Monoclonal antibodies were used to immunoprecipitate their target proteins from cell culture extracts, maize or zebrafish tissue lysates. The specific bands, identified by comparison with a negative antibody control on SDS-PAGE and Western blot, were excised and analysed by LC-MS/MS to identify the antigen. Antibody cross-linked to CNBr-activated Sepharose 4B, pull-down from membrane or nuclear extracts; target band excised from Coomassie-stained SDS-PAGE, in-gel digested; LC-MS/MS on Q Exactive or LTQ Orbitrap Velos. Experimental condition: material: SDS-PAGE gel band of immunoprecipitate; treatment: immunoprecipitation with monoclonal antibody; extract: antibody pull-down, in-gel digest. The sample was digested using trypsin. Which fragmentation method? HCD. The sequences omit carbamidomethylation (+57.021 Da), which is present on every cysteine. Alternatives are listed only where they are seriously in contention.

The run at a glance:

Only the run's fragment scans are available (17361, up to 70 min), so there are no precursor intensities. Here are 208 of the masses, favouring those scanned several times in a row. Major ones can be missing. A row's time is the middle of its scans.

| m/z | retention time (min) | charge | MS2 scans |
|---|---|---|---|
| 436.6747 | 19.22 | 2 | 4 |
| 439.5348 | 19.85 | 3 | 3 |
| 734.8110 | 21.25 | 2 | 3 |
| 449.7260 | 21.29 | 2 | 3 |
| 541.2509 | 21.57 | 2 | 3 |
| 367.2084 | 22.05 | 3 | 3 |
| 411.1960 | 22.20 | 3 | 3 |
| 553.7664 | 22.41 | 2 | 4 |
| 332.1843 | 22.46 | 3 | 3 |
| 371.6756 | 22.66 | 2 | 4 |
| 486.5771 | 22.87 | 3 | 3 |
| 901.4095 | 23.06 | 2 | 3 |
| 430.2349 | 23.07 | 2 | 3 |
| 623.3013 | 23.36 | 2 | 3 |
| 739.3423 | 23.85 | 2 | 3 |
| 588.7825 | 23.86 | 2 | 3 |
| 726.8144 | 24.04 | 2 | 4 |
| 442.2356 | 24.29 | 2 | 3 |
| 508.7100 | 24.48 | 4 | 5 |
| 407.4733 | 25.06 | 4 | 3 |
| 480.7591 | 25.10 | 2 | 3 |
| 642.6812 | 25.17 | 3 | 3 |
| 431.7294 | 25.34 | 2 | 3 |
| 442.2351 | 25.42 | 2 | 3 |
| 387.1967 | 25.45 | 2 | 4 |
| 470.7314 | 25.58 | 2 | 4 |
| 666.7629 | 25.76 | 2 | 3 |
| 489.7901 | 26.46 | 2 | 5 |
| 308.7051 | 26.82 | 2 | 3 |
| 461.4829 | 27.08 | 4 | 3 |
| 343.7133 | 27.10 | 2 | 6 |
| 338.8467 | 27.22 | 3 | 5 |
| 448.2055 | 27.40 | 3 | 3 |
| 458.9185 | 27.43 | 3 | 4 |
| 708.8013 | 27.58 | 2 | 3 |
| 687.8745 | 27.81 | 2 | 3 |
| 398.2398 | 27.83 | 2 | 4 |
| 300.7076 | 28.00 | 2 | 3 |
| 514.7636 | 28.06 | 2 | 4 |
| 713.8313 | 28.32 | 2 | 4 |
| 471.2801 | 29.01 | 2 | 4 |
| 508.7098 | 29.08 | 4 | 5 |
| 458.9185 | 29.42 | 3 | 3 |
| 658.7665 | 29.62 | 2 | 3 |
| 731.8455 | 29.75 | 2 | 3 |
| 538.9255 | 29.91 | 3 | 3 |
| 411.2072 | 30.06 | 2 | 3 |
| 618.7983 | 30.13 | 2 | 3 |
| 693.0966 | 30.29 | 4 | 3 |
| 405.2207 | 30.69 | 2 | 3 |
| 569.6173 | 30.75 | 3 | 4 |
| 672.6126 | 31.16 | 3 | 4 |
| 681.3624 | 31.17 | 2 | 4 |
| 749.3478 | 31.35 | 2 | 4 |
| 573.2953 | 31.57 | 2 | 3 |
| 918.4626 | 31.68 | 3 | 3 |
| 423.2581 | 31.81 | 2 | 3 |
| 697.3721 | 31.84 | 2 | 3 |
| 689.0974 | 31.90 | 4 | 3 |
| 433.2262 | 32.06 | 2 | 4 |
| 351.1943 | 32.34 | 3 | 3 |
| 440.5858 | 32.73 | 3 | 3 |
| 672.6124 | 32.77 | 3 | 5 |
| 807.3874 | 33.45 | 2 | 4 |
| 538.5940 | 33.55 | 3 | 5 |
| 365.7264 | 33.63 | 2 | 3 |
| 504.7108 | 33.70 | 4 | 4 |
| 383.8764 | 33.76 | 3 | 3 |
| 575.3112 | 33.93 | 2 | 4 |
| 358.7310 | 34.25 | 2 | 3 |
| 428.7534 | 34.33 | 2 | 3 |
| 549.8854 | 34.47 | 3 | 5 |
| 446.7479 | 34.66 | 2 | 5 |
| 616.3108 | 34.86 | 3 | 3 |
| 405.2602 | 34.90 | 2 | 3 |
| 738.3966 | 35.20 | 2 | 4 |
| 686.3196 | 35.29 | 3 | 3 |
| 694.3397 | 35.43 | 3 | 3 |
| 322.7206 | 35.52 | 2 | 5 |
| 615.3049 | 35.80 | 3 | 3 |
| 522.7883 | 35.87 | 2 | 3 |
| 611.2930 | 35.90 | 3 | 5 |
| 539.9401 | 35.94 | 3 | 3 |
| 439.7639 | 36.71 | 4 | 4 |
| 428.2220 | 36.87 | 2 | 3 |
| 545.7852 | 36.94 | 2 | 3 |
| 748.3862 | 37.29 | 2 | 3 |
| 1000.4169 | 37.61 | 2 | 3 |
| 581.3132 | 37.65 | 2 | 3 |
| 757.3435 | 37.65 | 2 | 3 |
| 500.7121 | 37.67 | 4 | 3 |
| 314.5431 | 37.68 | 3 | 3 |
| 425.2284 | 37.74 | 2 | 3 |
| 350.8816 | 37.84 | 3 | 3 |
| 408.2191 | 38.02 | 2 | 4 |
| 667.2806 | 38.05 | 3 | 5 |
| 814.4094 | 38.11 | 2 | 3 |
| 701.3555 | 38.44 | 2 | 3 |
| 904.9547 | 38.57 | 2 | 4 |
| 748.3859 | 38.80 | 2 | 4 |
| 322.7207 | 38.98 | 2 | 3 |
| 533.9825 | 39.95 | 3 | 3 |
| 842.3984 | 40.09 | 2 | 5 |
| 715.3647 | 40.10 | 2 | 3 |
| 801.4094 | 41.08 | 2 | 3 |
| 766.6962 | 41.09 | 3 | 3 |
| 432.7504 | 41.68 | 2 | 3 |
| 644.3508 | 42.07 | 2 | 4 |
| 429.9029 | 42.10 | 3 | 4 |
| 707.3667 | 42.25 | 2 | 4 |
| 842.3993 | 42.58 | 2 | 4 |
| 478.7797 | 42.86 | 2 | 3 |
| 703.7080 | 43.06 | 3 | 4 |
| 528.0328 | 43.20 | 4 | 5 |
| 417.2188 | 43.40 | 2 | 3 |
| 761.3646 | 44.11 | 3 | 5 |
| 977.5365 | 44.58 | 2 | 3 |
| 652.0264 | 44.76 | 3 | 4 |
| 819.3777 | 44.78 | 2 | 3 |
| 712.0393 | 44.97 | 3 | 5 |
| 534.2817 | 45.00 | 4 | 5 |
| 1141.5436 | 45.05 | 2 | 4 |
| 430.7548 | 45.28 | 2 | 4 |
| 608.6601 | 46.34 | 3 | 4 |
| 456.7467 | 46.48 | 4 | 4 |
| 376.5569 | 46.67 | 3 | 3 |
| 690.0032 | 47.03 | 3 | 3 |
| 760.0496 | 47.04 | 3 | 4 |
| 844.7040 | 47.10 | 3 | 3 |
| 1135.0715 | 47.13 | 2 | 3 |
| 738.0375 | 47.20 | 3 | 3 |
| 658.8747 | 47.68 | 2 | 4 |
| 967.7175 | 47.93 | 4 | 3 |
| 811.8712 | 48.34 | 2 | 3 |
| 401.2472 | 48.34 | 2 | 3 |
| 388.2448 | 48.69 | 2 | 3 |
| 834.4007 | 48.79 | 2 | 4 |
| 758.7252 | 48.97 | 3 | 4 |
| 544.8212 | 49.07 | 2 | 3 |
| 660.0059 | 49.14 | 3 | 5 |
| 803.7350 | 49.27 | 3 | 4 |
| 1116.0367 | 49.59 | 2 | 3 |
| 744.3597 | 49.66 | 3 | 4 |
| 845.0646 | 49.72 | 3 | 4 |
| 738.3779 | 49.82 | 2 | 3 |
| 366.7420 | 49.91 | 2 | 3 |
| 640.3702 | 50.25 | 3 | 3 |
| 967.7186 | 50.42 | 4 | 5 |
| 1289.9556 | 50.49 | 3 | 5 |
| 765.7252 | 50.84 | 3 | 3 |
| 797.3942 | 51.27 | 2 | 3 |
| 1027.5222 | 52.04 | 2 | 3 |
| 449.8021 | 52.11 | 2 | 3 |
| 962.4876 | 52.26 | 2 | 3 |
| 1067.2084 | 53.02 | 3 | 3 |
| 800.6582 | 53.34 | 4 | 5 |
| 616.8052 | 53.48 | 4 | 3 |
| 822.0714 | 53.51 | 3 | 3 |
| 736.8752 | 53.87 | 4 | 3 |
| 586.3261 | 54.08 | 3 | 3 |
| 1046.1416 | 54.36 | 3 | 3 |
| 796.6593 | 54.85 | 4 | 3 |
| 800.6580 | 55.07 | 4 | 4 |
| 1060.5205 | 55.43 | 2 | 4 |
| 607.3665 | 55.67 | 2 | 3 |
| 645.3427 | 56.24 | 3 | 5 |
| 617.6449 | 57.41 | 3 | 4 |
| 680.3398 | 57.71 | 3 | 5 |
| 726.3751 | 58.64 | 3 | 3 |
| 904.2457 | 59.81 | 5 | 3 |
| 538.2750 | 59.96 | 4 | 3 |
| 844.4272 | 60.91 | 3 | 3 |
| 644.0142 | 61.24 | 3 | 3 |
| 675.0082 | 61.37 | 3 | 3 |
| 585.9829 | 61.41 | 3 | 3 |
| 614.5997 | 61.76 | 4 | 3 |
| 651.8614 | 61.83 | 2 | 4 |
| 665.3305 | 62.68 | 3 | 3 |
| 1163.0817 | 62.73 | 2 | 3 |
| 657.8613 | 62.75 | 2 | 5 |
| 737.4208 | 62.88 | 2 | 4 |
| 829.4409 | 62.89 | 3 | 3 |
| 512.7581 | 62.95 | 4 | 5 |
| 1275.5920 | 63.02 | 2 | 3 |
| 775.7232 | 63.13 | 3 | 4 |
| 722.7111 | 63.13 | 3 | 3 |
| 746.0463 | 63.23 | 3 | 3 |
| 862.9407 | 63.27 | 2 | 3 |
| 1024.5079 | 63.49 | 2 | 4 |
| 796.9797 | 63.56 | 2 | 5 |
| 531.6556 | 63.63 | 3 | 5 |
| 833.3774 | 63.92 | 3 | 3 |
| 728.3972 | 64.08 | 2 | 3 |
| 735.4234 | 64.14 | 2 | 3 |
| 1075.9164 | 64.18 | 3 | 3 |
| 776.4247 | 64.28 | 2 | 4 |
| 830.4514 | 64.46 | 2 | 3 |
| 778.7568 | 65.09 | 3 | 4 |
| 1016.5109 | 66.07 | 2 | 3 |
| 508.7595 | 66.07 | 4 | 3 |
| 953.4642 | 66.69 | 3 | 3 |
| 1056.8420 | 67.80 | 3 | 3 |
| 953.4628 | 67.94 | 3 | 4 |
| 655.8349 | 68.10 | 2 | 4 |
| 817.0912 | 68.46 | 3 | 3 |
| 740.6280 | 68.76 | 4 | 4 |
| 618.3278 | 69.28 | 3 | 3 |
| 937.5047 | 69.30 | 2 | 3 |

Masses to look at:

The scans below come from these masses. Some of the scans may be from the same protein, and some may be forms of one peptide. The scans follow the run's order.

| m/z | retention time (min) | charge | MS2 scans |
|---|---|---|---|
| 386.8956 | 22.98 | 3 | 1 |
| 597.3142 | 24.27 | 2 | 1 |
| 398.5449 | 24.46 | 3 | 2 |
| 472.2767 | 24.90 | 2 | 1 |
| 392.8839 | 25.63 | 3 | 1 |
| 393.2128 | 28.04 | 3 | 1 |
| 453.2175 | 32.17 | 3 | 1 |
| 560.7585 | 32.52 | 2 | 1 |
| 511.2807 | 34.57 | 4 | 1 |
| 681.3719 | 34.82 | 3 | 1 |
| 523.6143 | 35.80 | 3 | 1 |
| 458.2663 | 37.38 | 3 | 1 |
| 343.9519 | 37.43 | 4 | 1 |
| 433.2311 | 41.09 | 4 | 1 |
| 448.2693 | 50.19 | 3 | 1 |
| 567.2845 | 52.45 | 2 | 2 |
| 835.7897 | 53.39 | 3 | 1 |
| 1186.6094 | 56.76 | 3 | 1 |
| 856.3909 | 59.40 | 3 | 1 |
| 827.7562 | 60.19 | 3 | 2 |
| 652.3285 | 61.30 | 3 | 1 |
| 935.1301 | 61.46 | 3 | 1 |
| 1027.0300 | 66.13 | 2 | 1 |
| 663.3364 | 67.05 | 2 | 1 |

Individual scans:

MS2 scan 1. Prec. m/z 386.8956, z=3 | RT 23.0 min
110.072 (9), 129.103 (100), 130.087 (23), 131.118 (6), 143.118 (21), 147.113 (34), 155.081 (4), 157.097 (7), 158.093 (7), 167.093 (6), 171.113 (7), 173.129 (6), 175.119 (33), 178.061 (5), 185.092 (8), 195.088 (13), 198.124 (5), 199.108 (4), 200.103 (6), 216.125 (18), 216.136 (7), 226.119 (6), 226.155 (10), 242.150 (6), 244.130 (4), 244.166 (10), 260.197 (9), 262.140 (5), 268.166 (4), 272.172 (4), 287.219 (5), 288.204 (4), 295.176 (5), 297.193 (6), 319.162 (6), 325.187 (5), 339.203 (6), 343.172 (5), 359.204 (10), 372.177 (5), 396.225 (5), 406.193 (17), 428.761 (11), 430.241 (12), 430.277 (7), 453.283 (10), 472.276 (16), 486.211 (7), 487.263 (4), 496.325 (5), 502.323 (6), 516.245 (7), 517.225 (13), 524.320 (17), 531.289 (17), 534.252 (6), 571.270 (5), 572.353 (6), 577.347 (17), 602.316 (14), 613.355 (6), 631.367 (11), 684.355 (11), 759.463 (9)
Assignments:
ion	m/z
y1 +K	147.113
y2 +L	260.197
y4 +EL	502.323
y5 +E	631.367
y6 +K	759.463
y7²⁺ +P	428.761
y8²⁺ +S	472.276
b2 +SK	216.136
y1-H2O	129.103
y1-NH3	130.087
y5-H2O	613.355
b2-H2O	198.124
b2-NH3	199.108
int EEL	372.177
Proposed sequence: SKSPKEELLK [0.99]

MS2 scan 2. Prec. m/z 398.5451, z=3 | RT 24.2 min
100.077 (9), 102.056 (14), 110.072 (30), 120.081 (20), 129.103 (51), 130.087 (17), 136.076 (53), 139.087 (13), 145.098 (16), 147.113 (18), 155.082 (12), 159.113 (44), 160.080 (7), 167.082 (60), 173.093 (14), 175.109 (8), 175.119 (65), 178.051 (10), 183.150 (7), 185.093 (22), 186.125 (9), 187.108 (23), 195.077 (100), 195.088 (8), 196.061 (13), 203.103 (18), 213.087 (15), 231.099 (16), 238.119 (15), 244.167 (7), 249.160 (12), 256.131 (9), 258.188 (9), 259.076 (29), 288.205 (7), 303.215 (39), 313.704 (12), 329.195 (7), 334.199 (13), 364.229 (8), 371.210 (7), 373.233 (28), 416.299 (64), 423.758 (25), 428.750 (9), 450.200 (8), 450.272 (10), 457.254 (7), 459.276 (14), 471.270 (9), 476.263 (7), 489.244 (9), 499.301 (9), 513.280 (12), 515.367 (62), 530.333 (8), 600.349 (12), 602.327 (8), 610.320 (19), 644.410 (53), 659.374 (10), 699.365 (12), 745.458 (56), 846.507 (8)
Assignments:
ion	m/z
y1 +R	175.119
y2 +K	303.215
y3 +L	416.299
y4 +V	515.367
y4²⁺	258.188
y5 +E	644.410
y6 +T	745.458
y6²⁺	373.233
y7 +T	846.507
y7²⁺	423.758
y8²⁺ +A	459.276
y5-H2O²⁺	313.704
y6-H2O²⁺	364.229
y8-H2O²⁺	450.272
b2-CH4SO	213.087
b2-H2O	259.076
a1	102.056
Proposed sequence: EM[+15.9949]ATTEVLKR [0.99]

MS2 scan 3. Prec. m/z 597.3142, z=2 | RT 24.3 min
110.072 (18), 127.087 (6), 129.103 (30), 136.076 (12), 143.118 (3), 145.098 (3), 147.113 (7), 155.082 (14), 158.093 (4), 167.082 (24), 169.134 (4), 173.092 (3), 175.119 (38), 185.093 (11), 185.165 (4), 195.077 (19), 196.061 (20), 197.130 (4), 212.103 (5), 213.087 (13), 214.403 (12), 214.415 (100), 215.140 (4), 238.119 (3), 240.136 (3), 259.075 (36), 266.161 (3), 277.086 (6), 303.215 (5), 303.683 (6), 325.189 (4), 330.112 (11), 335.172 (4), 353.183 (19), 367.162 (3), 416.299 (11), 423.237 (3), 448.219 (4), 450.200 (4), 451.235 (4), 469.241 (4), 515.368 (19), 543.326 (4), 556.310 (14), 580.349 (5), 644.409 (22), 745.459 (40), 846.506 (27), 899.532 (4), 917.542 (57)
The same neutral mass as scan 2, in a different charge state and at about the same time. Shared peaks include that scan's y1, y2, y3, y4, y5, y6 and y7.
Assignments:
ion	m/z
y1 +R	175.119
y2 +K	303.215
y3 +L	416.299
y4 +V	515.368
y5 +E	644.409
y6 +T	745.459
y7 +T	846.506
y8 +A	917.542
b2 +EM[+15.9949]	277.086
y1-NH3	158.093
y8-H2O	899.532
b2-CH4SO	213.087
b2-H2O	259.075
b3-H2O	330.112
int AT-CO	145.098
int AT-H2O	155.082
int AT	173.092
Proposed sequence: EM[+15.9949]ATTEVLKR [0.99]

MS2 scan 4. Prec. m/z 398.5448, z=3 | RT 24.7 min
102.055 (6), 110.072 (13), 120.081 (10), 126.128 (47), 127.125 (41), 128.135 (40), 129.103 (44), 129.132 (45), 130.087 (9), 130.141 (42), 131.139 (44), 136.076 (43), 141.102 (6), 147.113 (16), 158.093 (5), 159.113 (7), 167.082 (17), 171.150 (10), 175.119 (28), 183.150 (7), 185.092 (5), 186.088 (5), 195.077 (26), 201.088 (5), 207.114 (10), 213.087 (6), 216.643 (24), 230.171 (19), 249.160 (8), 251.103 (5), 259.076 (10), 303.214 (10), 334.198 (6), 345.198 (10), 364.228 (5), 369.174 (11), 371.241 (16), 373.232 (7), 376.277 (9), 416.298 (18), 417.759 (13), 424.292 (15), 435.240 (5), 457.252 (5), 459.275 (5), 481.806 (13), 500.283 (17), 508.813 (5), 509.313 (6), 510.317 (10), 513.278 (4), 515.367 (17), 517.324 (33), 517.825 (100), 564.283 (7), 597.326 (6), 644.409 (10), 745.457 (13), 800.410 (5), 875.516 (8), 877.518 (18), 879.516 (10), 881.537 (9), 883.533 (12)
The same precursor as scan 2. Recurring here: scan 2's y1, y2, y3, y4, y5, y6, y6²⁺ and y8²⁺.
Assignments:
ion	m/z
y1 +R	175.119
y2 +K	303.214
y3 +L	416.298
y4 +V	515.367
y5 +E	644.409
y6 +T	745.457
y6²⁺	373.232
y8²⁺ +AT	459.275
y1-NH3	158.093
y6-H2O²⁺	364.228
b2-CH4SO	213.087
b2-H2O	259.076
a1	102.055
Proposed sequence: EM[+15.9949]ATTEVLKR [0.90]

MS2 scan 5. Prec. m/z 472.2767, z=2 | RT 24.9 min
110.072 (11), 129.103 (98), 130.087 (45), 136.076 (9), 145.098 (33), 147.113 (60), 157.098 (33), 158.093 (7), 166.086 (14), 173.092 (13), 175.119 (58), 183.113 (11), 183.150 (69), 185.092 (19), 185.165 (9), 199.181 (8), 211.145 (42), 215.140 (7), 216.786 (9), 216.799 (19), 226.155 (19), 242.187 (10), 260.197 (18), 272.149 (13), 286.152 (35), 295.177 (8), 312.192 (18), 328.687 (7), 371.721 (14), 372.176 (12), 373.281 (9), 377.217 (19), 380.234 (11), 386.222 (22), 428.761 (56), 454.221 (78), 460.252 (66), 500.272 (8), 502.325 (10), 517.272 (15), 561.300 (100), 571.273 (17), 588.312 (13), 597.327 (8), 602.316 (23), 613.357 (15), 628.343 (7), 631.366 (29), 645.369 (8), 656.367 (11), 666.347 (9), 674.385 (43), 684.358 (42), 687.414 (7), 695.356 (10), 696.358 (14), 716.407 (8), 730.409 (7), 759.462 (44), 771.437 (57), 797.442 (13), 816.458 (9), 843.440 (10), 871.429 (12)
Relative to scan 1, this peptide measures about 215.13 Da lighter. Shared peaks include scan 1's y1, y2, y4, y5, y6 and y7²⁺.
Assignments:
ion	m/z
y1 +K	147.113
y2 +L	260.197
y3 +L	373.281
y4 +E	502.325
y5 +E	631.366
y6 +K	759.462
y6²⁺	380.234
y7²⁺ +P	428.761
b2 +SP	185.092
b5 +KEE	571.273
b6 +L	684.358
b7 +L	797.442
y1-H2O	129.103
y1-NH3	130.087
y2-H2O	242.187
y5-H2O	613.357
y6-NH3²⁺	371.721
b3-H2O	295.177
b6-H2O	666.347
a2	157.098
a6	656.367
int EEL	372.176
int KEEL	500.272
int PKEEL	597.327
Proposed sequence: SPKEELLK [0.99]
Probable second peptide in the scan: TAPLTPTSR/2 at m/z 472.26, with b2 173.092, y1 175.119, y4 460.252, y5 561.300, y6 674.385, y7 771.437

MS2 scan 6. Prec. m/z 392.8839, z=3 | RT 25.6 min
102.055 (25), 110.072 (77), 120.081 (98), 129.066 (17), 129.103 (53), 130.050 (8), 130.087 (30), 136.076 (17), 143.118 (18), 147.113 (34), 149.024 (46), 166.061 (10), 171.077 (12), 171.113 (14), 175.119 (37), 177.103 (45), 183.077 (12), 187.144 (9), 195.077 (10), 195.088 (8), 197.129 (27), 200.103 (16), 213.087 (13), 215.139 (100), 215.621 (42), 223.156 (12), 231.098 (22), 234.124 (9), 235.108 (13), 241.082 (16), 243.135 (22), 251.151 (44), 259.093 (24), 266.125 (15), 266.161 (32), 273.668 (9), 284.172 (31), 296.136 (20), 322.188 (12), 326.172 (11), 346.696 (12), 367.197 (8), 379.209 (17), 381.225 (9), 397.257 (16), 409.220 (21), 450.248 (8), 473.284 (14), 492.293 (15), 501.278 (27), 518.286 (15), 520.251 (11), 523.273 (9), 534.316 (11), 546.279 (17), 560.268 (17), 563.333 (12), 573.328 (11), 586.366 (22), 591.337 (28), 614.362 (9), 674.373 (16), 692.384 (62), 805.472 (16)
Assignments:
ion	m/z
y1 +K	147.113
y2 +H	284.172
y3 +L	397.257
y4 +H	534.316
y5 +G	591.337
y6 +T	692.384
y6²⁺	346.696
y7 +I	805.472
b2 +LE	243.135
y1-H2O	129.103
y1-NH3	130.087
y2-H2O	266.161
y6-H2O	674.373
y9-H2O²⁺	523.273
a2	215.139
int TGH	296.136
int ITGH	409.220
imm. E	102.055
imm. H	110.072
Proposed sequence: LEEITGHLHK [0.99]

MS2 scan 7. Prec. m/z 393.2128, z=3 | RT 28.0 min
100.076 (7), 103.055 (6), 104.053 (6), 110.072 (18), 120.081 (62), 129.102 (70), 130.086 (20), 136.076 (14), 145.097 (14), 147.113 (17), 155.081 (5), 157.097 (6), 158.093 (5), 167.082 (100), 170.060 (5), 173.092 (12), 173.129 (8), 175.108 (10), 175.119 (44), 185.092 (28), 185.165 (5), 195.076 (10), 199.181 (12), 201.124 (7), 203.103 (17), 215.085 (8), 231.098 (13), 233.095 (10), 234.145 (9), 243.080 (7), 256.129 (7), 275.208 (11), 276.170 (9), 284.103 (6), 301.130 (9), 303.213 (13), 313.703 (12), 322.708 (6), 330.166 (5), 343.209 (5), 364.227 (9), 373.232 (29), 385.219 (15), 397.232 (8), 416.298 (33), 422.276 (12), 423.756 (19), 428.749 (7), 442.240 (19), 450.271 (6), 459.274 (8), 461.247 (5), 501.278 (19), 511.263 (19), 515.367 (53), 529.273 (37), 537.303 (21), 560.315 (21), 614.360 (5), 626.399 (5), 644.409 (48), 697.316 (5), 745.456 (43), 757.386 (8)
Relative to scan 4, this peptide measures about 16.00 Da lighter. Recurring here: that scan's y1, y2, y3, y4, y5, y6, y6²⁺ and y8²⁺.
Assignments:
ion	m/z
y1 +R	175.119
y2 +K	303.213
y3 +L	416.298
y4 +V	515.367
y5 +E	644.409
y5²⁺	322.708
y6 +T	745.456
y6²⁺	373.232
y7²⁺ +T	423.756
y8²⁺ +A	459.274
y1-NH3	158.093
y5-H2O	626.399
y5-H2O²⁺	313.703
y6-H2O²⁺	364.227
y8-H2O²⁺	450.271
b2-H2O	243.080
a2	233.095
int TEV	330.166
imm. M	104.053
Proposed sequence: EMATTEVLKR [0.99]

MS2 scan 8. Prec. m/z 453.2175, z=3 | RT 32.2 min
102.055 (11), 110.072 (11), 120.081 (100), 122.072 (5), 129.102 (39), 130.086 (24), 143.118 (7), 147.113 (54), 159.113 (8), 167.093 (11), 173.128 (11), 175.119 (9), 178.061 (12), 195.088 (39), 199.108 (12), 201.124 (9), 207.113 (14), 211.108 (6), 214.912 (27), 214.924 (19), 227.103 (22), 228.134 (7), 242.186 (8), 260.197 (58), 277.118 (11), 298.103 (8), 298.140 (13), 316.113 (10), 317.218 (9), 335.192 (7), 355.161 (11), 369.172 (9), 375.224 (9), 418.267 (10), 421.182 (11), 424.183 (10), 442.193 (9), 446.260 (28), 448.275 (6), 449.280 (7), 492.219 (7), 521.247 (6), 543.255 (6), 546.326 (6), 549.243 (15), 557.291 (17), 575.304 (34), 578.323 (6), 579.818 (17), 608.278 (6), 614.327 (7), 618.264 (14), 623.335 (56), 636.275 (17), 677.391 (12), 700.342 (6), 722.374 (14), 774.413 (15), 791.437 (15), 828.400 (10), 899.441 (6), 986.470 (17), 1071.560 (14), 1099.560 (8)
Assignments:
ion	m/z
y1 +K	147.113
y2 +L	260.197
y3 +D	375.224
y4 +A	446.260
y5 +E	575.304
y6 +F	722.374
b2 +GH	195.088
b4 +PE	421.182
b5 +A	492.219
b6 +G	549.243
b7 +S	636.275
y1-H2O	129.102
y1-NH3	130.086
y2-H2O	242.186
y5-H2O	557.291
b7-H2O	618.264
a2	167.093
a6	521.247
a7	608.278
int PE-CO	199.108
int PE	227.103
int FE	277.118
int EAD-H2O	298.103
int PEA	298.140
int EAD	316.113
int PEAG	355.161
int PEAGS	442.193
imm. E	102.055
imm. H	110.072
imm. F	120.081
Proposed sequence: GHPEAGSFEADLK [0.99]
Probable second peptide in the scan: ISVREPMQTGIK/3 at m/z 453.59, with b2 201.124, y3 317.218, y4 418.267, y5 546.326, y7 774.413, b10 1099.560

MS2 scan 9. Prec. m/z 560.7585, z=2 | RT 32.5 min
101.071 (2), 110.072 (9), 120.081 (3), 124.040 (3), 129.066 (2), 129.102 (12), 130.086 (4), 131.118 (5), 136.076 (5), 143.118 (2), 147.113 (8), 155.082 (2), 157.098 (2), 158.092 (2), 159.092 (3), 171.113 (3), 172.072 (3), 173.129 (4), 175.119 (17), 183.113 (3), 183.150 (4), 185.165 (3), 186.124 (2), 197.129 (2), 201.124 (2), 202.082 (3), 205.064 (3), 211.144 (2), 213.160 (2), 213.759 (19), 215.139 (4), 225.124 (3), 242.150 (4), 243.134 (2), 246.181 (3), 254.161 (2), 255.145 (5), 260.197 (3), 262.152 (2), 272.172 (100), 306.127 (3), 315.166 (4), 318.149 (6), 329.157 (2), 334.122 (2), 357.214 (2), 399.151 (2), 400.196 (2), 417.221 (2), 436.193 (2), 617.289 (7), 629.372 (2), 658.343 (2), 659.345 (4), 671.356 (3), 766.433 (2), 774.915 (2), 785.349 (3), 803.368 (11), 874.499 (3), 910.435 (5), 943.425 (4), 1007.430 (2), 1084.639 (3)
Assignments:
ion	m/z
y1 +R	175.119
y2 +P	272.172
y5 +TED	617.289
y6 +W	803.368
y8 +GM[+15.9949]	1007.430
b2 +LG	171.113
b3 +M[+15.9949]	318.149
y1-NH3	158.092
y2-H2O	254.161
y2-NH3	255.145
y8-CH4SO	943.425
b7-CH4SO	785.349
a2	143.118
int GM[+15.9949]	205.064
int M[+15.9949]W-CO	306.127
int M[+15.9949]W	334.122
imm. W	159.092
Proposed sequence: LGM[+15.9949]WTEDPR [0.99]

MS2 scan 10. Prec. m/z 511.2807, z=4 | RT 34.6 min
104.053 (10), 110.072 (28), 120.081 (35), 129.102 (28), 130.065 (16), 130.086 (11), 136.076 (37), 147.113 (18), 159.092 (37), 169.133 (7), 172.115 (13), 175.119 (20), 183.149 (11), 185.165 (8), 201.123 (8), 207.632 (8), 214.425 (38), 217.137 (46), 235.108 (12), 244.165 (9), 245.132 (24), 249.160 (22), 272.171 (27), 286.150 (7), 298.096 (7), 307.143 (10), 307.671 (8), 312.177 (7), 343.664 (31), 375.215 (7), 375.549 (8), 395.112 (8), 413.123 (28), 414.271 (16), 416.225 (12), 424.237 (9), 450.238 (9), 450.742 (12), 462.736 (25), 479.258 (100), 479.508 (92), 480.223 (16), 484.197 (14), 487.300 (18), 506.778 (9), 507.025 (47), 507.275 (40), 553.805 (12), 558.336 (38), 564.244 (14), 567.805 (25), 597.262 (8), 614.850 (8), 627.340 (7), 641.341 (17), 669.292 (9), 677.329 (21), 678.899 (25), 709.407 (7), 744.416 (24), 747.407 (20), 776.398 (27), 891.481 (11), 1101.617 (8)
Assignments:
ion	m/z
y1 +K	147.113
y2 +P	244.165
y4 +SR	487.300
y5 +A	558.336
y6 +W	744.416
y7 +F	891.481
y9 +PI	1101.617
y11²⁺ +VR	678.899
b4²⁺	286.150
b5²⁺ +D	343.664
y1-H2O	129.102
y1-NH3	130.086
b3-H2O	424.237
b5-NH3	669.292
b7-NH3²⁺	462.736
b9-NH3²⁺	567.805
b10-NH3²⁺	641.341
precursor-H2O⁴⁺	506.778
precursor-NH3⁴⁺	507.025
imm. F	120.081
imm. W	159.092
precursor-NH3⁴⁺ 13C	507.275
Proposed sequence: RREEDVRPIFWASRPK [0.99]

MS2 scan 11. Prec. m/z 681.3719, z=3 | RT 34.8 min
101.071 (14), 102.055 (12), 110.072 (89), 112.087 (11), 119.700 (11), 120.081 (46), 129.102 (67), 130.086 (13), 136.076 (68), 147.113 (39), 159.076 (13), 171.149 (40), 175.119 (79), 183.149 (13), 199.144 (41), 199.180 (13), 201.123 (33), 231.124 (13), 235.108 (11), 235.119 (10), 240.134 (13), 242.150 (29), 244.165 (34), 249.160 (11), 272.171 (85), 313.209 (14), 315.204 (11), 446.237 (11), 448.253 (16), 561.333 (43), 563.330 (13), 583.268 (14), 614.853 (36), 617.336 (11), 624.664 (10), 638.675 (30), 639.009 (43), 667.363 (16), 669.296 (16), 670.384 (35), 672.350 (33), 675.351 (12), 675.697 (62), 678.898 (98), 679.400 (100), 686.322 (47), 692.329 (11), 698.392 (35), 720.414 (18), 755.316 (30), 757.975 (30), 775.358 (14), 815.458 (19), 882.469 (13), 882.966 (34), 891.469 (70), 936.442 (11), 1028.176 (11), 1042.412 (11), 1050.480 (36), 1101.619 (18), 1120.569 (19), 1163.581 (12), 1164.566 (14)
The same neutral mass as scan 10, at another charge and at about the same time. Recurring here: scan 10's y1, y2, y9 and y11²⁺.
Assignments:
ion	m/z
y1 +K	147.113
y2 +P	244.165
y9	1101.619
y11²⁺ +VR	678.898
b2 +RR	313.209
b5 +EED	686.322
y1-H2O	129.102
y1-NH3	130.086
y11-NH3²⁺	670.384
b5-NH3	669.296
precursor-NH3³⁺	675.697
imm. E	102.055
imm. R-NH3	112.087
imm. F	120.081
y11²⁺ 13C	679.400
Proposed sequence: RREEDVRPIFWASRPK [0.90]

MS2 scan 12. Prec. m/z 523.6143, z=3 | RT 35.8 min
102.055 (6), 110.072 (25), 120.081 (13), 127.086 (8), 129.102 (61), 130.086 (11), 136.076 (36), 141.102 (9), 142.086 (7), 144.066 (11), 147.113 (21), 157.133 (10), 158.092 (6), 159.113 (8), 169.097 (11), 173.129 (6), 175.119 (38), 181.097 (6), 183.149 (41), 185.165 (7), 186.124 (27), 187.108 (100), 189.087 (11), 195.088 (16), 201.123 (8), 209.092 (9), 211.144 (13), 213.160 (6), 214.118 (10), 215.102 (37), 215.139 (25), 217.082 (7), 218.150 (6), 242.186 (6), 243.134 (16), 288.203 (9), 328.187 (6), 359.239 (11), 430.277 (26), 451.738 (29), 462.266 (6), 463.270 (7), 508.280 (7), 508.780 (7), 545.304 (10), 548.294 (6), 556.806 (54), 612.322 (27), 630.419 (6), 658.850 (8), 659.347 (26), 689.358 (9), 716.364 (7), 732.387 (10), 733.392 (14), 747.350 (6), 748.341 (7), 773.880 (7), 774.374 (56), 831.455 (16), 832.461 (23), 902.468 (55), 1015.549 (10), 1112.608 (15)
Assignments:
ion	m/z
y1 +R	175.119
y2 +I	288.203
y3 +A	359.239
y4 +A	430.277
y5 +D	545.304
y6 +N	659.347
y7 +D	774.374
y8 +K	902.468
y8²⁺	451.738
y9 +I	1015.549
y9²⁺	508.280
y10 +P	1112.608
y10²⁺	556.806
b2 +DV	215.102
b3 +I	328.187
y1-NH3	158.092
y10-NH3²⁺	548.294
y11-H2O²⁺	612.322
a2	187.108
int PI-CO	183.149
int VI-CO	185.165
int PI	211.144
int VI	213.160
int IE-CO	215.139
int IK	242.186
int IE	243.134
imm. E	102.055
y9²⁺ 13C	508.780
Proposed sequence: DVIEPIKDNDAAIR [0.99]

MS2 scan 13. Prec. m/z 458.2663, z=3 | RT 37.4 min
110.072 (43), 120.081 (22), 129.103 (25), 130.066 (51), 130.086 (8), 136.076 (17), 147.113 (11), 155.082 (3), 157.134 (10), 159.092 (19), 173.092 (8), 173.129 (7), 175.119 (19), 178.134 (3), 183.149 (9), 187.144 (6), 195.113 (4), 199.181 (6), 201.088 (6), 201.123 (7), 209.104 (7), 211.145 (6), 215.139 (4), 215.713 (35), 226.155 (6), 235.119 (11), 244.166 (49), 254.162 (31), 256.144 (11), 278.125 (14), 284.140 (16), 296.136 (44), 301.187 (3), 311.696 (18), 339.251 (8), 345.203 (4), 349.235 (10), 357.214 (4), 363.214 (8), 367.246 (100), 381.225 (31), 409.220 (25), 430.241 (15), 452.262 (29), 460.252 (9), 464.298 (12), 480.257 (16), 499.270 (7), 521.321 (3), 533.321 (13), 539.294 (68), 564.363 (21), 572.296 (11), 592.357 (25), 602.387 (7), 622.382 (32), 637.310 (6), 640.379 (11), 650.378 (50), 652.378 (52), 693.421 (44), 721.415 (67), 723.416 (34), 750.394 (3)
Assignments:
ion	m/z
y1 +K	147.113
y2 +P	244.166
y3 +H	381.225
y4 +A	452.262
y5 +S	539.294
y6 +L	652.378
y7 +A	723.416
b2 +RP	254.162
b3 +L	367.246
b4 +P	464.298
b5 +W	650.378
b6 +A	721.415
y1-H2O	129.103
y1-NH3	130.086
y2-H2O	226.155
y3-H2O	363.214
b3-H2O	349.235
b3-H2O²⁺	175.119
a3	339.251
a5	622.382
a6	693.421
int LS-CO	173.129
int PL-CO	183.149
int LS	201.123
int AH	209.104
int PL	211.145
int HP	235.119
int PW-CO	256.144
int SAH-H2O	278.125
int PW	284.140
int SAH	296.136
int LSAH	409.220
imm. H	110.072
imm. W	159.092
Proposed sequence: RPLPWALSAHPK [0.90]; or RPLPWAISAHPK [0.10]

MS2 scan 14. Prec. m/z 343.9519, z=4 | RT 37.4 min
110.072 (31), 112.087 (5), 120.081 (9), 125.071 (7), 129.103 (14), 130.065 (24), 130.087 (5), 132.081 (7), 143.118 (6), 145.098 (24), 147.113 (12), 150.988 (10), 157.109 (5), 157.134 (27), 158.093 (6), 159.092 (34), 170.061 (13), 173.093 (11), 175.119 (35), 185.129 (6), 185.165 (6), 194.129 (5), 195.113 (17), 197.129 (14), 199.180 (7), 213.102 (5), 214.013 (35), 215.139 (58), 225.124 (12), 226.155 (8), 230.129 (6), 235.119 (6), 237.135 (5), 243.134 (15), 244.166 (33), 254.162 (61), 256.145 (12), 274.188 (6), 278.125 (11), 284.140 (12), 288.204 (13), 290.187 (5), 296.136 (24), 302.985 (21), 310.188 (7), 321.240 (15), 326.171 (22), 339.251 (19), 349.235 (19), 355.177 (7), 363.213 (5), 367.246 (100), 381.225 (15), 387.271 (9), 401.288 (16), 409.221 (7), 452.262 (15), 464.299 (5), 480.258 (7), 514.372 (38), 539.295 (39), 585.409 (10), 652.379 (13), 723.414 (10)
Same neutral mass as scan 13, in a different charge state and at about the same time. Recurring here: that scan's b4, y1, y2, y3, y4, y5, y6 and y7.
Assignments:
ion	m/z
y1 +K	147.113
y2 +P	244.166
y3 +H	381.225
y4 +A	452.262
y5 +S	539.295
y6 +L	652.379
y7 +A	723.414
b2 +RP	254.162
b3 +L	367.246
b4 +P	464.299
y1-H2O	129.103
y1-NH3	130.087
y2-H2O	226.155
y3-H2O	363.213
b2-NH3	237.135
b3-H2O	349.235
b3-H2O²⁺	175.119
a3	339.251
int AL-CO	157.134
int AL	185.129
int HP	235.119
int PW-CO	256.145
int SAH-H2O	278.125
int PW	284.140
int SAH	296.136
int PWA	355.177
int LSAH	409.221
imm. H	110.072
imm. R-NH3	112.087
imm. W	159.092
Proposed sequence: RPLPWALSAHPK [0.90]; or RPLPWAISAHPK [0.10]

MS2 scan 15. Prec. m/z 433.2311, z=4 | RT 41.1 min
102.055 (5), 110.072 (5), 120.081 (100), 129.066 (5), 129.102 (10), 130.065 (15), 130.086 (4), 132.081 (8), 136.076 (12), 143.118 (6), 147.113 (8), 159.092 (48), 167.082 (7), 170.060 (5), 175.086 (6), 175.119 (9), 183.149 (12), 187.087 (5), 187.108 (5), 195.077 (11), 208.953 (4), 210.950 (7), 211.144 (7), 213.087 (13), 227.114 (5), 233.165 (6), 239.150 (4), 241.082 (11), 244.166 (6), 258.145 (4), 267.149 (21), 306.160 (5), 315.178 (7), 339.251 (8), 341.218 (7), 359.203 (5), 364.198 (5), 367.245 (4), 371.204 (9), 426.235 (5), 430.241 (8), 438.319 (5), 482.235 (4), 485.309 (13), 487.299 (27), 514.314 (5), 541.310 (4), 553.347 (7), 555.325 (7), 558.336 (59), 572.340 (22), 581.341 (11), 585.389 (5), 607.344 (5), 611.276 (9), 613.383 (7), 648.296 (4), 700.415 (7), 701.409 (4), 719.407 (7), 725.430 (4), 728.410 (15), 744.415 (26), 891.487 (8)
Compared with scan 10, the neutral mass is about 312.20 Da lighter. The peaks in common include scan 10's y1, y2, y4, y5, y6 and y7.
Assignments:
ion	m/z
y1 +K	147.113
y2 +P	244.166
y4 +SR	487.299
y5 +A	558.336
y6 +W	744.415
y7 +F	891.487
y1-H2O	129.102
y1-NH3	130.086
y5-NH3	541.310
y6-NH3²⁺	364.198
b2-H2O	241.082
b5-H2O	611.276
a1	102.055
int PI-CO	183.149
int PI	211.144
int ASR	315.178
int RPI	367.245
int DVR	371.204
int RPIF	514.314
imm. F	120.081
imm. W	159.092
Proposed sequence: EEDVRPIFWASRPK [0.90]

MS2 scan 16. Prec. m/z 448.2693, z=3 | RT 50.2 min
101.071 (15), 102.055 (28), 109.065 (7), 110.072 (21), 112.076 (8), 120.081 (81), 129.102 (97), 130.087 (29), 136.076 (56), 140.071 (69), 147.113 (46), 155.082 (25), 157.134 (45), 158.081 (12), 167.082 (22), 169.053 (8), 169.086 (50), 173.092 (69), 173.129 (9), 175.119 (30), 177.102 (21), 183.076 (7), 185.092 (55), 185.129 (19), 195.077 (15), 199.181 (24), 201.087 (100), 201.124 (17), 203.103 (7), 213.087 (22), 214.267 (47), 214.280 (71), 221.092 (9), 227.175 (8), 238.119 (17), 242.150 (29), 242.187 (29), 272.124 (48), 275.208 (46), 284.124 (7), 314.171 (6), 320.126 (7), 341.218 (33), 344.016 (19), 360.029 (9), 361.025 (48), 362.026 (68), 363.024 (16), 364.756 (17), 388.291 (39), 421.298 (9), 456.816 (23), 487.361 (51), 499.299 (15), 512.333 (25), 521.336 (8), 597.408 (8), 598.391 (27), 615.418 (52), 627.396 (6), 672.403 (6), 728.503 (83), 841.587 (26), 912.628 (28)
Assignments:
ion	m/z
y1 +K	147.113
y2 +K	275.208
y3 +L	388.291
y4 +V	487.361
y5 +Q	615.418
y6 +L	728.503
y6²⁺	364.756
y7 +L	841.587
y7²⁺	421.298
y8 +A	912.628
y8²⁺	456.816
y9²⁺ +E	521.336
y1-H2O	129.102
y1-NH3	130.087
y5-NH3	598.391
y9-H2O²⁺	512.333
b2-H2O	213.087
b3-H2O	284.124
a1	102.055
a2	203.103
int AEA	272.124
int EAL	314.171
int LQV	341.218
imm. Q	101.071
Proposed sequence: ETAEALLQVLKK [0.99]

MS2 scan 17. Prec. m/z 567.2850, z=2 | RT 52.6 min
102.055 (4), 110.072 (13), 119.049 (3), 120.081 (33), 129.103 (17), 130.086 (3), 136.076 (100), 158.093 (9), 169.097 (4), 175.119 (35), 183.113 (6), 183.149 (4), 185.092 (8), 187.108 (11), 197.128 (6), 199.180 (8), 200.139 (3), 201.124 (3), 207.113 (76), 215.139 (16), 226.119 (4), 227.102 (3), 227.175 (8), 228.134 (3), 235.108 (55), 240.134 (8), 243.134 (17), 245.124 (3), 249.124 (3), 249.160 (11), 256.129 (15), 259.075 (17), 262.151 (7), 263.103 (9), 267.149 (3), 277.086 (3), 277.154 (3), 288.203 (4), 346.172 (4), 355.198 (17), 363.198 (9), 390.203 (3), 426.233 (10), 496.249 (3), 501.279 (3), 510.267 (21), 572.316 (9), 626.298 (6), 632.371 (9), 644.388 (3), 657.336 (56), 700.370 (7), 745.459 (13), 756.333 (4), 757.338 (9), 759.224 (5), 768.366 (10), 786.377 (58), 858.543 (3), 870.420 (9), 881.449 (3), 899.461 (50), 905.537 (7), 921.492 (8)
Assignments:
ion	m/z
y1 +R	175.119
y2 +S	262.151
y3 +T	363.198
y4 +F	510.267
y5 +F	657.336
y6 +E	786.377
y7 +L	899.461
b2 +AY	235.108
y1-NH3	158.093
y2-NH3	245.124
y3-NH3	346.172
y6-H2O	768.366
y7-H2O	881.449
a2	207.113
int LE-CO	215.139
int LE	243.134
int FT	249.124
int YL-CO	249.160
int YL	277.154
int LEF	390.203
imm. E	102.055
imm. F	120.081
imm. Y	136.076
Proposed sequence: AYLEFFTSR [0.99]

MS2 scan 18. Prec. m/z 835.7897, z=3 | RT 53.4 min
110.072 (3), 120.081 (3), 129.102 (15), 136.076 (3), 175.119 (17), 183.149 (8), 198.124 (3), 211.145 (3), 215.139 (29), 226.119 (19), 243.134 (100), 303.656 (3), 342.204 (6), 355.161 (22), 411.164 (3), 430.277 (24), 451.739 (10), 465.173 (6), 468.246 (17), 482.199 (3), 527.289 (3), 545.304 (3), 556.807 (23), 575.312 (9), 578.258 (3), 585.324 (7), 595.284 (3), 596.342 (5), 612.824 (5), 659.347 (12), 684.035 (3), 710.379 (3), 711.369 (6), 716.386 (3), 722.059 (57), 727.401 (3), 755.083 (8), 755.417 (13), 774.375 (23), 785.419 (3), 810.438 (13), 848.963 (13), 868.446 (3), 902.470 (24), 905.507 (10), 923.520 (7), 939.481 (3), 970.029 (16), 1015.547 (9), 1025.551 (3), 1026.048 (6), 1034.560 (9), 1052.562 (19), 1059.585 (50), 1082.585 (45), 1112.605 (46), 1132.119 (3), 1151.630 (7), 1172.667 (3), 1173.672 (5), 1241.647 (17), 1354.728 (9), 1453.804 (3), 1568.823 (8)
Compared with scan 12, the neutral mass is about 936.53 Da heavier. Shared peaks include scan 12's y5, y6, y7, y8, y8²⁺, y9, y10 and y10²⁺. Moved by the same mass: that scan's b2 to 1151.630 (b10 here).
Assignments:
ion	m/z
y1 +R	175.119
y4 +AAI	430.277
y5 +D	545.304
y6 +N	659.347
y7 +D	774.375
y8 +K	902.470
y8²⁺	451.739
y9 +I	1015.547
y10 +P	1112.605
y10²⁺	556.807
y11 +E	1241.647
y12 +I	1354.728
y13 +V	1453.804
y13²⁺	727.401
y14 +D	1568.823
y15²⁺ +K	848.963
y16²⁺ +I	905.507
y17²⁺ +E	970.029
y19²⁺ +PQ	1082.585
y19³⁺	722.059
y20²⁺ +V	1132.119
y20³⁺	755.083
b2 +LE	243.134
b3 +V	342.204
b9	1052.562
b10 +V	1151.630
y5-H2O	527.289
y18-NH3²⁺	1025.551
b9-H2O	1034.560
a2	215.139
int PI-CO	183.149
int PQ-CO	198.124
int PI	211.145
int PQ	226.119
int PQE	355.161
int PQEI	468.246
int PQEIK	596.342
int PQEIKD	711.369
y20³⁺ 13C	755.417
y18-NH3²⁺ 13C	1026.048
Proposed sequence: LEVPQEIKDVIEPIKDNDAAIR [0.99]

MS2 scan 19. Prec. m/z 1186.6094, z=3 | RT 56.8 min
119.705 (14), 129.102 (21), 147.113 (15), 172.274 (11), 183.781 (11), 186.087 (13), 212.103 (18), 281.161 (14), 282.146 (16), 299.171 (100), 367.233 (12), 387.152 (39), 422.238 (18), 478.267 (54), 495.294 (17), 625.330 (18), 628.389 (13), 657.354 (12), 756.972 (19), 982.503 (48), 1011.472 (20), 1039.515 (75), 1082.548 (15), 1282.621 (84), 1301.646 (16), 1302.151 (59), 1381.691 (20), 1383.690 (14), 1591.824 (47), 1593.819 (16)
Assignments:
ion	m/z
y1 +K	147.113
y3 +FQ	422.238
y9	982.503
y10 +G	1039.515
y12 +GW	1282.621
y13 +V	1381.691
y15 +PI	1591.824
y25²⁺	1301.646
b2 +QG	186.087
b3 +I	299.171
y1-H2O	129.102
b3-H2O	281.161
b3-NH3	282.146
b5-H2O	495.294
int PN	212.103
int PIVG	367.233
int PSSD	387.152
int PNIN[+0.9840]GK	625.330
y25²⁺ 13C	1302.151
Proposed sequence: QGILTINSQPNIN[+0.9840]GKPSSDPIVGWGPSGGYVFQK at M+1 [0.70]; or QGILTINSQPN[+0.9840]INGKPSSDPIVGWGPSGGYVFQK at M+1 [0.15]

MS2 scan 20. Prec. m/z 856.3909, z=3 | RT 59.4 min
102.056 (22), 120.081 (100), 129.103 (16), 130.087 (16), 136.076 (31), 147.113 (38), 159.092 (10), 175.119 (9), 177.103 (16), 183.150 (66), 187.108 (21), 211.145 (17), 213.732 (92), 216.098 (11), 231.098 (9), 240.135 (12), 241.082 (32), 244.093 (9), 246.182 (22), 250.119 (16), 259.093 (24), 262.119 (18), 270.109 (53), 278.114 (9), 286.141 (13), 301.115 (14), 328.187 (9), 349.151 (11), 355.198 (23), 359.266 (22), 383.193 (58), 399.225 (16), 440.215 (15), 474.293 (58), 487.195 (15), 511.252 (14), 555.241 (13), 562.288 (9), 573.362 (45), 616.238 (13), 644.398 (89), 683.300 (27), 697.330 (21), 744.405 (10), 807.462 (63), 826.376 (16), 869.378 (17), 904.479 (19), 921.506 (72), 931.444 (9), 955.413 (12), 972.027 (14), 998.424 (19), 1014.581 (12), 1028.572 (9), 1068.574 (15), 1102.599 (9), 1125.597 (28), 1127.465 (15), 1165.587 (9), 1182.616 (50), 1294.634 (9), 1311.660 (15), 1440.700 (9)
Assignments:
ion	m/z
y1 +K	147.113
y2 +V	246.182
y3 +L	359.266
y4 +D	474.293
y5 +V	573.362
y6 +A	644.398
y7 +Y	807.462
y8 +N	921.506
y9 +F	1068.574
y10 +G	1125.597
y11 +G	1182.616
y12 +E	1311.660
y13 +E	1440.700
b3 +GDP	270.109
b4 +I	383.193
b5 +G	440.215
b6 +D	555.241
b7 +Q	683.300
b8 +W	869.378
b9 +E	998.424
b10 +E	1127.465
y1-H2O	129.103
y1-NH3	130.087
y8-NH3	904.479
y11-NH3	1165.587
y12-NH3	1294.634
a4	355.198
int PI-CO	183.150
int PI	211.145
int DQ-CO	216.098
int EE-CO	231.098
int EE-H2O	241.082
int DQ	244.093
int NY-CO	250.119
int EE	259.093
int FN	262.119
int NY	278.114
int IGD	286.141
int GDQ	301.115
int VDL	328.187
int NYA	349.151
int AVDL	399.225
int GDQW	487.195
int PIGDQ	511.252
int PIGDQW	697.330
imm. E	102.056
imm. F	120.081
imm. Y	136.076
imm. W	159.092
Proposed sequence: GDPIGDQWEEEEGGFNYAVDLVK [0.99]

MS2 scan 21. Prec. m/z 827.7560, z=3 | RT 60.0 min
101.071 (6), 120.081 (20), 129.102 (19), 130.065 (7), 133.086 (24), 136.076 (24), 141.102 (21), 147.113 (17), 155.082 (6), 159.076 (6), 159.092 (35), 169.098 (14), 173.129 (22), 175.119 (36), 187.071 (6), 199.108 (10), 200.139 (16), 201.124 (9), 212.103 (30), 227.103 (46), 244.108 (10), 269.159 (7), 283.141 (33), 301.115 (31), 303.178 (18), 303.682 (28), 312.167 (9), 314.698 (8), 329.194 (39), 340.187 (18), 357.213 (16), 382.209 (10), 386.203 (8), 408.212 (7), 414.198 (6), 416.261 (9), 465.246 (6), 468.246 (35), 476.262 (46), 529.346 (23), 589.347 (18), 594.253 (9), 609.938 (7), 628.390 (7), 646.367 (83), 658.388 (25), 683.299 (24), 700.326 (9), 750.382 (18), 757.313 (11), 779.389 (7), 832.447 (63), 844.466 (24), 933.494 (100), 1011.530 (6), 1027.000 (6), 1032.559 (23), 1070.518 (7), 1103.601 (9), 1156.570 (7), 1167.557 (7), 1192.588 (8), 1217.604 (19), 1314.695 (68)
Assignments:
ion	m/z
y1 +R	175.119
y3 +PG	329.194
y4 +F	476.262
y5 +I	589.347
y6 +G	646.367
y7 +W	832.447
y8 +T	933.494
y9 +V	1032.559
y10 +A	1103.601
y12 +PN	1314.695
b2 +GE	187.071
b3 +N	301.115
b4 +I	414.198
b7 +TNA	700.326
b11	1167.557
y3-NH3	312.167
y7-NH3²⁺	408.212
b7-NH3	683.299
a2	159.076
a4	386.203
int AP-CO	141.102
int PG	155.082
int AP	169.098
int VT-CO	173.129
int PE-CO	199.108
int VT	201.124
int PN	212.103
int PE	227.103
int WG	244.108
int NAP	283.141
int PEL	340.187
int PNAV	382.209
int PELQ	468.246
imm. Q	101.071
imm. F	120.081
imm. W	159.092
Proposed sequence: GENITNAPELQPNAVTWGIFPGR [0.99]

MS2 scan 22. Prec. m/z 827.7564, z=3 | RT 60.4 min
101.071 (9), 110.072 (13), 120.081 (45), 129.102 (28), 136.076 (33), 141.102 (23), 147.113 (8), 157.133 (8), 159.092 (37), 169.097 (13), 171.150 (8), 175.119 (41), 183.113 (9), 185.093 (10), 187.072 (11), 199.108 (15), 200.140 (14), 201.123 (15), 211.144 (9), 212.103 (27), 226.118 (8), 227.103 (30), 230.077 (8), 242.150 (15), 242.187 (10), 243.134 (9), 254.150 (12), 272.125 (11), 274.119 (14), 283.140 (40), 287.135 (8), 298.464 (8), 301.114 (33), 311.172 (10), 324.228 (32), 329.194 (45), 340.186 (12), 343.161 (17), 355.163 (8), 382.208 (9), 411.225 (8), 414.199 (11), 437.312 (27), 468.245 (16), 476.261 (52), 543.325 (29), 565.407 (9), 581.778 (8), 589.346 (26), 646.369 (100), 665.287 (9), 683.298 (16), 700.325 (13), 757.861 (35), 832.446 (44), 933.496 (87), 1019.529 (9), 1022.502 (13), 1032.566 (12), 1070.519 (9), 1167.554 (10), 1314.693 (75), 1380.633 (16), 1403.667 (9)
Same precursor as scan 21 and at about the same time. The peaks in common include that scan's y3, y4, y5, y6, y7, y8, y9 and y12.
Assignments:
ion	m/z
y1 +R	175.119
y3 +PG	329.194
y4 +F	476.261
y5 +I	589.346
y6 +G	646.369
y7 +W	832.446
y8 +T	933.496
y9 +V	1032.566
y12 +PNA	1314.693
b2 +GE	187.072
b3 +N	301.114
b4 +I	414.199
b7 +TNA	700.325
b11	1167.554
b7-NH3	683.298
int AP-CO	141.102
int AP	169.097
int VT-H2O	183.113
int PE-CO	199.108
int VT	201.123
int PN	212.103
int QP	226.118
int PE	227.103
int LQ	242.150
int EL	243.134
int NAP	283.140
int TNA	287.135
int PEL	340.186
int PNAV	382.208
int APEL	411.225
int PELQ	468.245
imm. Q	101.071
imm. F	120.081
imm. W	159.092
Proposed sequence: GENITNAPELQPNAVTWGIFPGR [0.99]

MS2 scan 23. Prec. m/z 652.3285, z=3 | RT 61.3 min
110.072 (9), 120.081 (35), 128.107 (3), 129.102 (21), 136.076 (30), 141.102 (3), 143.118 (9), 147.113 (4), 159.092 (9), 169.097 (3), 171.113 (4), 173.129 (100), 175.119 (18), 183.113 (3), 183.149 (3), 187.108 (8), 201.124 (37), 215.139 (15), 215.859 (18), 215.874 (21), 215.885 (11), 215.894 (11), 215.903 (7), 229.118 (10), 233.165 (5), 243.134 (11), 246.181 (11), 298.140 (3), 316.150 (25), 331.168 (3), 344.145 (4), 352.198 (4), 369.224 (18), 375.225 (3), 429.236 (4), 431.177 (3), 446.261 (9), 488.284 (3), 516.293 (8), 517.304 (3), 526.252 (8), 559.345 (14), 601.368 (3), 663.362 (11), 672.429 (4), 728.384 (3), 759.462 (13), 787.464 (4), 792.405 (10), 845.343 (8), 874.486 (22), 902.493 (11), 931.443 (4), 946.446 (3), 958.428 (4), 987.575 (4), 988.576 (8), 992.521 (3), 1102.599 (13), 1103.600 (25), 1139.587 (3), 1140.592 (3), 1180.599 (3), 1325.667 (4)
Assignments:
ion	m/z
y1 +R	175.119
y3 +PP	369.224
y4 +F	516.293
y5 +F	663.362
y6 +E	792.405
y8 +SL	992.521
y9 +F	1139.587
y10 +W	1325.667
b2 +LE	243.134
y3-NH3	352.198
a2	215.139
imm. F	120.081
imm. W	159.092
y9 13C	1140.592
Proposed sequence: LESGDKWFSLEFFPPR [0.99]
Probable second peptide in the scan: SLDLDSIIAEVK/2 at m/z 651.86, with y1 147.113, b2 201.124, y2 246.181, b3 316.150, y3 375.225, b4 429.236, y4 446.261, y5 559.345, y6 672.429, y7 759.462, y8 874.486, y9 987.575, y10 1102.599

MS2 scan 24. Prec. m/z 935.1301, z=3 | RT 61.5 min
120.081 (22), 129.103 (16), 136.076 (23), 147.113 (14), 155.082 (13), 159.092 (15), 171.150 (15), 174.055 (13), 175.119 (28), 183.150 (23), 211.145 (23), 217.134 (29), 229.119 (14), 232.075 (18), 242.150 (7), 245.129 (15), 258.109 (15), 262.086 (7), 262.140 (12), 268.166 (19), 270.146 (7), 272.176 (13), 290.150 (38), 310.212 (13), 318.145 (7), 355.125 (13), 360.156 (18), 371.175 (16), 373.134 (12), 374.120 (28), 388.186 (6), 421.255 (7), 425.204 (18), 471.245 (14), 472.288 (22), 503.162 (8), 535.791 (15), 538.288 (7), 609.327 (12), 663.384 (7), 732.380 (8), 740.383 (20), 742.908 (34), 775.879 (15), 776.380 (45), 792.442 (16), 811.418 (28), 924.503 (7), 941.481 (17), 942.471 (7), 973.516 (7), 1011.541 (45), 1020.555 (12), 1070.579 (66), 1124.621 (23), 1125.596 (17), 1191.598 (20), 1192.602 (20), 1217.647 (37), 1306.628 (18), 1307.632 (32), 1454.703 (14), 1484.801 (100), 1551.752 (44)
Assignments:
ion	m/z
y1 +R	175.119
y6	732.380
y8 +IQ	973.516
y9 +P	1070.579
y9²⁺	535.791
y10 +F	1217.647
y10²⁺	609.327
y13 +PGI	1484.801
y13²⁺	742.908
y14²⁺ +V	792.442
b2 +AC	232.075
b24-NH3²⁺	1306.628
int PGI	268.166
int PIV	310.212
int CPI	371.175
imm. F	120.081
imm. Y	136.076
Proposed sequence: ACTDMGITCPIVPGIFPIQGYHSLR [0.90]

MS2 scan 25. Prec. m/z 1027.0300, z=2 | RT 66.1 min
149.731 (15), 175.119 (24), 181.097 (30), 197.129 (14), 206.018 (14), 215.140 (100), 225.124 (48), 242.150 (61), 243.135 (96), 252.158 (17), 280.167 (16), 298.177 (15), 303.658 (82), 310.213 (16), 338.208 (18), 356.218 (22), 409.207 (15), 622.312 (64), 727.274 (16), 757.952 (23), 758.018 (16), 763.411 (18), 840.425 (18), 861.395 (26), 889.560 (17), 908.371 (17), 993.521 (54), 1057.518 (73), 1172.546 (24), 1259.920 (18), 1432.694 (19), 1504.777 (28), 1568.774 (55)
Assignments:
ion	m/z
y6	861.395
y8 +PV	1057.518
y9 +D	1172.546
y13	1568.774
b2 +EI	243.135
b3 +I	356.218
y8-CH4SO	993.521
y13-CH4SO	1504.777
b2-H2O	225.124
b3-H2O	338.208
a2	215.140
int PV	197.129
int IQ	242.150
int PTV-H2O	280.167
int PTV	298.177
Proposed sequence: EIIQPTVVDPVSFM[+15.9949]FWK at M+1 [0.85]; or EIIQPTVVDPVSFMFW[+15.9949]K at M+1 [0.05]

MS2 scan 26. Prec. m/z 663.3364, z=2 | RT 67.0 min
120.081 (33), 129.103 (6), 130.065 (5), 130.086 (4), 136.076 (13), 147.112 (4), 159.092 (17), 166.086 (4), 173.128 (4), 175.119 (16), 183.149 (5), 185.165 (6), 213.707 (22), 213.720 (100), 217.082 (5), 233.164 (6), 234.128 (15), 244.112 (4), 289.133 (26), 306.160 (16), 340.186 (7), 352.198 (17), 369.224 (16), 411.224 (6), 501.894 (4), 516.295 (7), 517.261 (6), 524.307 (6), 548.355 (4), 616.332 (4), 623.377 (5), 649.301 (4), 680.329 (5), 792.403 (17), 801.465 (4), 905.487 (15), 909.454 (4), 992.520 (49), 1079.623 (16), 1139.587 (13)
Against scan 23, this peptide measures about 629.31 Da lighter. The peaks in common include that scan's y1, y3, y4, y6, y8 and y9.
Assignments:
ion	m/z
y1 +R	175.119
y3 +PP	369.224
y4 +F	516.295
y6 +EF	792.403
y7 +L	905.487
y8 +S	992.520
y9 +F	1139.587
y3-NH3	352.198
a2	306.160
imm. F	120.081
imm. W	159.092
Proposed sequence: WFSLEFFPPR [0.99]

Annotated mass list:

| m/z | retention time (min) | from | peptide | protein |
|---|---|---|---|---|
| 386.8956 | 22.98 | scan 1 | SKSPKEELLK | MTHFR |
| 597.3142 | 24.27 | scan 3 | EM[+15.9949]ATTEVLKR | MTHFR |
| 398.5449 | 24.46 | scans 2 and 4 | EM[+15.9949]ATTEVLKR | MTHFR |
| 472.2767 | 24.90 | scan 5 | SPKEELLK | MTHFR |
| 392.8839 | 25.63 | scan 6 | LEEITGHLHK | MTHFR |
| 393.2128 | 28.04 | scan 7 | EMATTEVLKR | MTHFR |
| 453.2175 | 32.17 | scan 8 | GHPEAGSFEADLK | MTHFR |
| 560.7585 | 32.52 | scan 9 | LGM[+15.9949]WTEDPR | MTHFR |
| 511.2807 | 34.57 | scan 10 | RREEDVRPIFWASRPK | MTHFR |
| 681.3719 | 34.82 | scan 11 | RREEDVRPIFWASRPK | MTHFR |
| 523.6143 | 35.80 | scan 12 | DVIEPIKDNDAAIR | MTHFR |
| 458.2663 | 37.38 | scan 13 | RPLPWALSAHPK | MTHFR |
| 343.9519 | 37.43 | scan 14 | RPLPWALSAHPK | MTHFR |
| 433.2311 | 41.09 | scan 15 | EEDVRPIFWASRPK | MTHFR |
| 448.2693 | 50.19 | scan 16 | ETAEALLQVLKK | MTHFR |
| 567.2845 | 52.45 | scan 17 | AYLEFFTSR | MTHFR |
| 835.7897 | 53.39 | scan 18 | LEVPQEIKDVIEPIKDNDAAIR | MTHFR |
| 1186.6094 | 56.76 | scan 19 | QGILTINSQPNIN[+0.9840]GKPSSDPIVGWGPSGGYVFQK at M+1 (uncertain) | MTHFR |
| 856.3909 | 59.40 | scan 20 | GDPIGDQWEEEEGGFNYAVDLVK | MTHFR |
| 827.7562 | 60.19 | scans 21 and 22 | GENITNAPELQPNAVTWGIFPGR | MTHFR |
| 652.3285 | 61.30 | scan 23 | LESGDKWFSLEFFPPR | MTHFR |
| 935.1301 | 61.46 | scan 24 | ACTDMGITCPIVPGIFPIQGYHSLR | MTHFR |
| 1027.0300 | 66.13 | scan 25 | EIIQPTVVDPVSFM[+15.9949]FWK at M+1 (site uncertain) | MTHFR |
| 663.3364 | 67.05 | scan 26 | WFSLEFFPPR | MTHFR |

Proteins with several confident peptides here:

- Scans 1, 2, 3, 4, 5, 6, 7, 8, 9, 10, 11, 12, 13, 14, 15, 16, 17, 18, 19, 20, 21, 22, 23, 24, 25 and 26: 20 peptides of Methylenetetrahydrofolate reductase (NADPH) (MTHFR, P42898, Homo sapiens). These scans cover residues 53-68, 135-144, 158-180, 200-212, 242-266, 274-295, 326-372, 410-419, 477-531 and 545-584 of its 656 residues.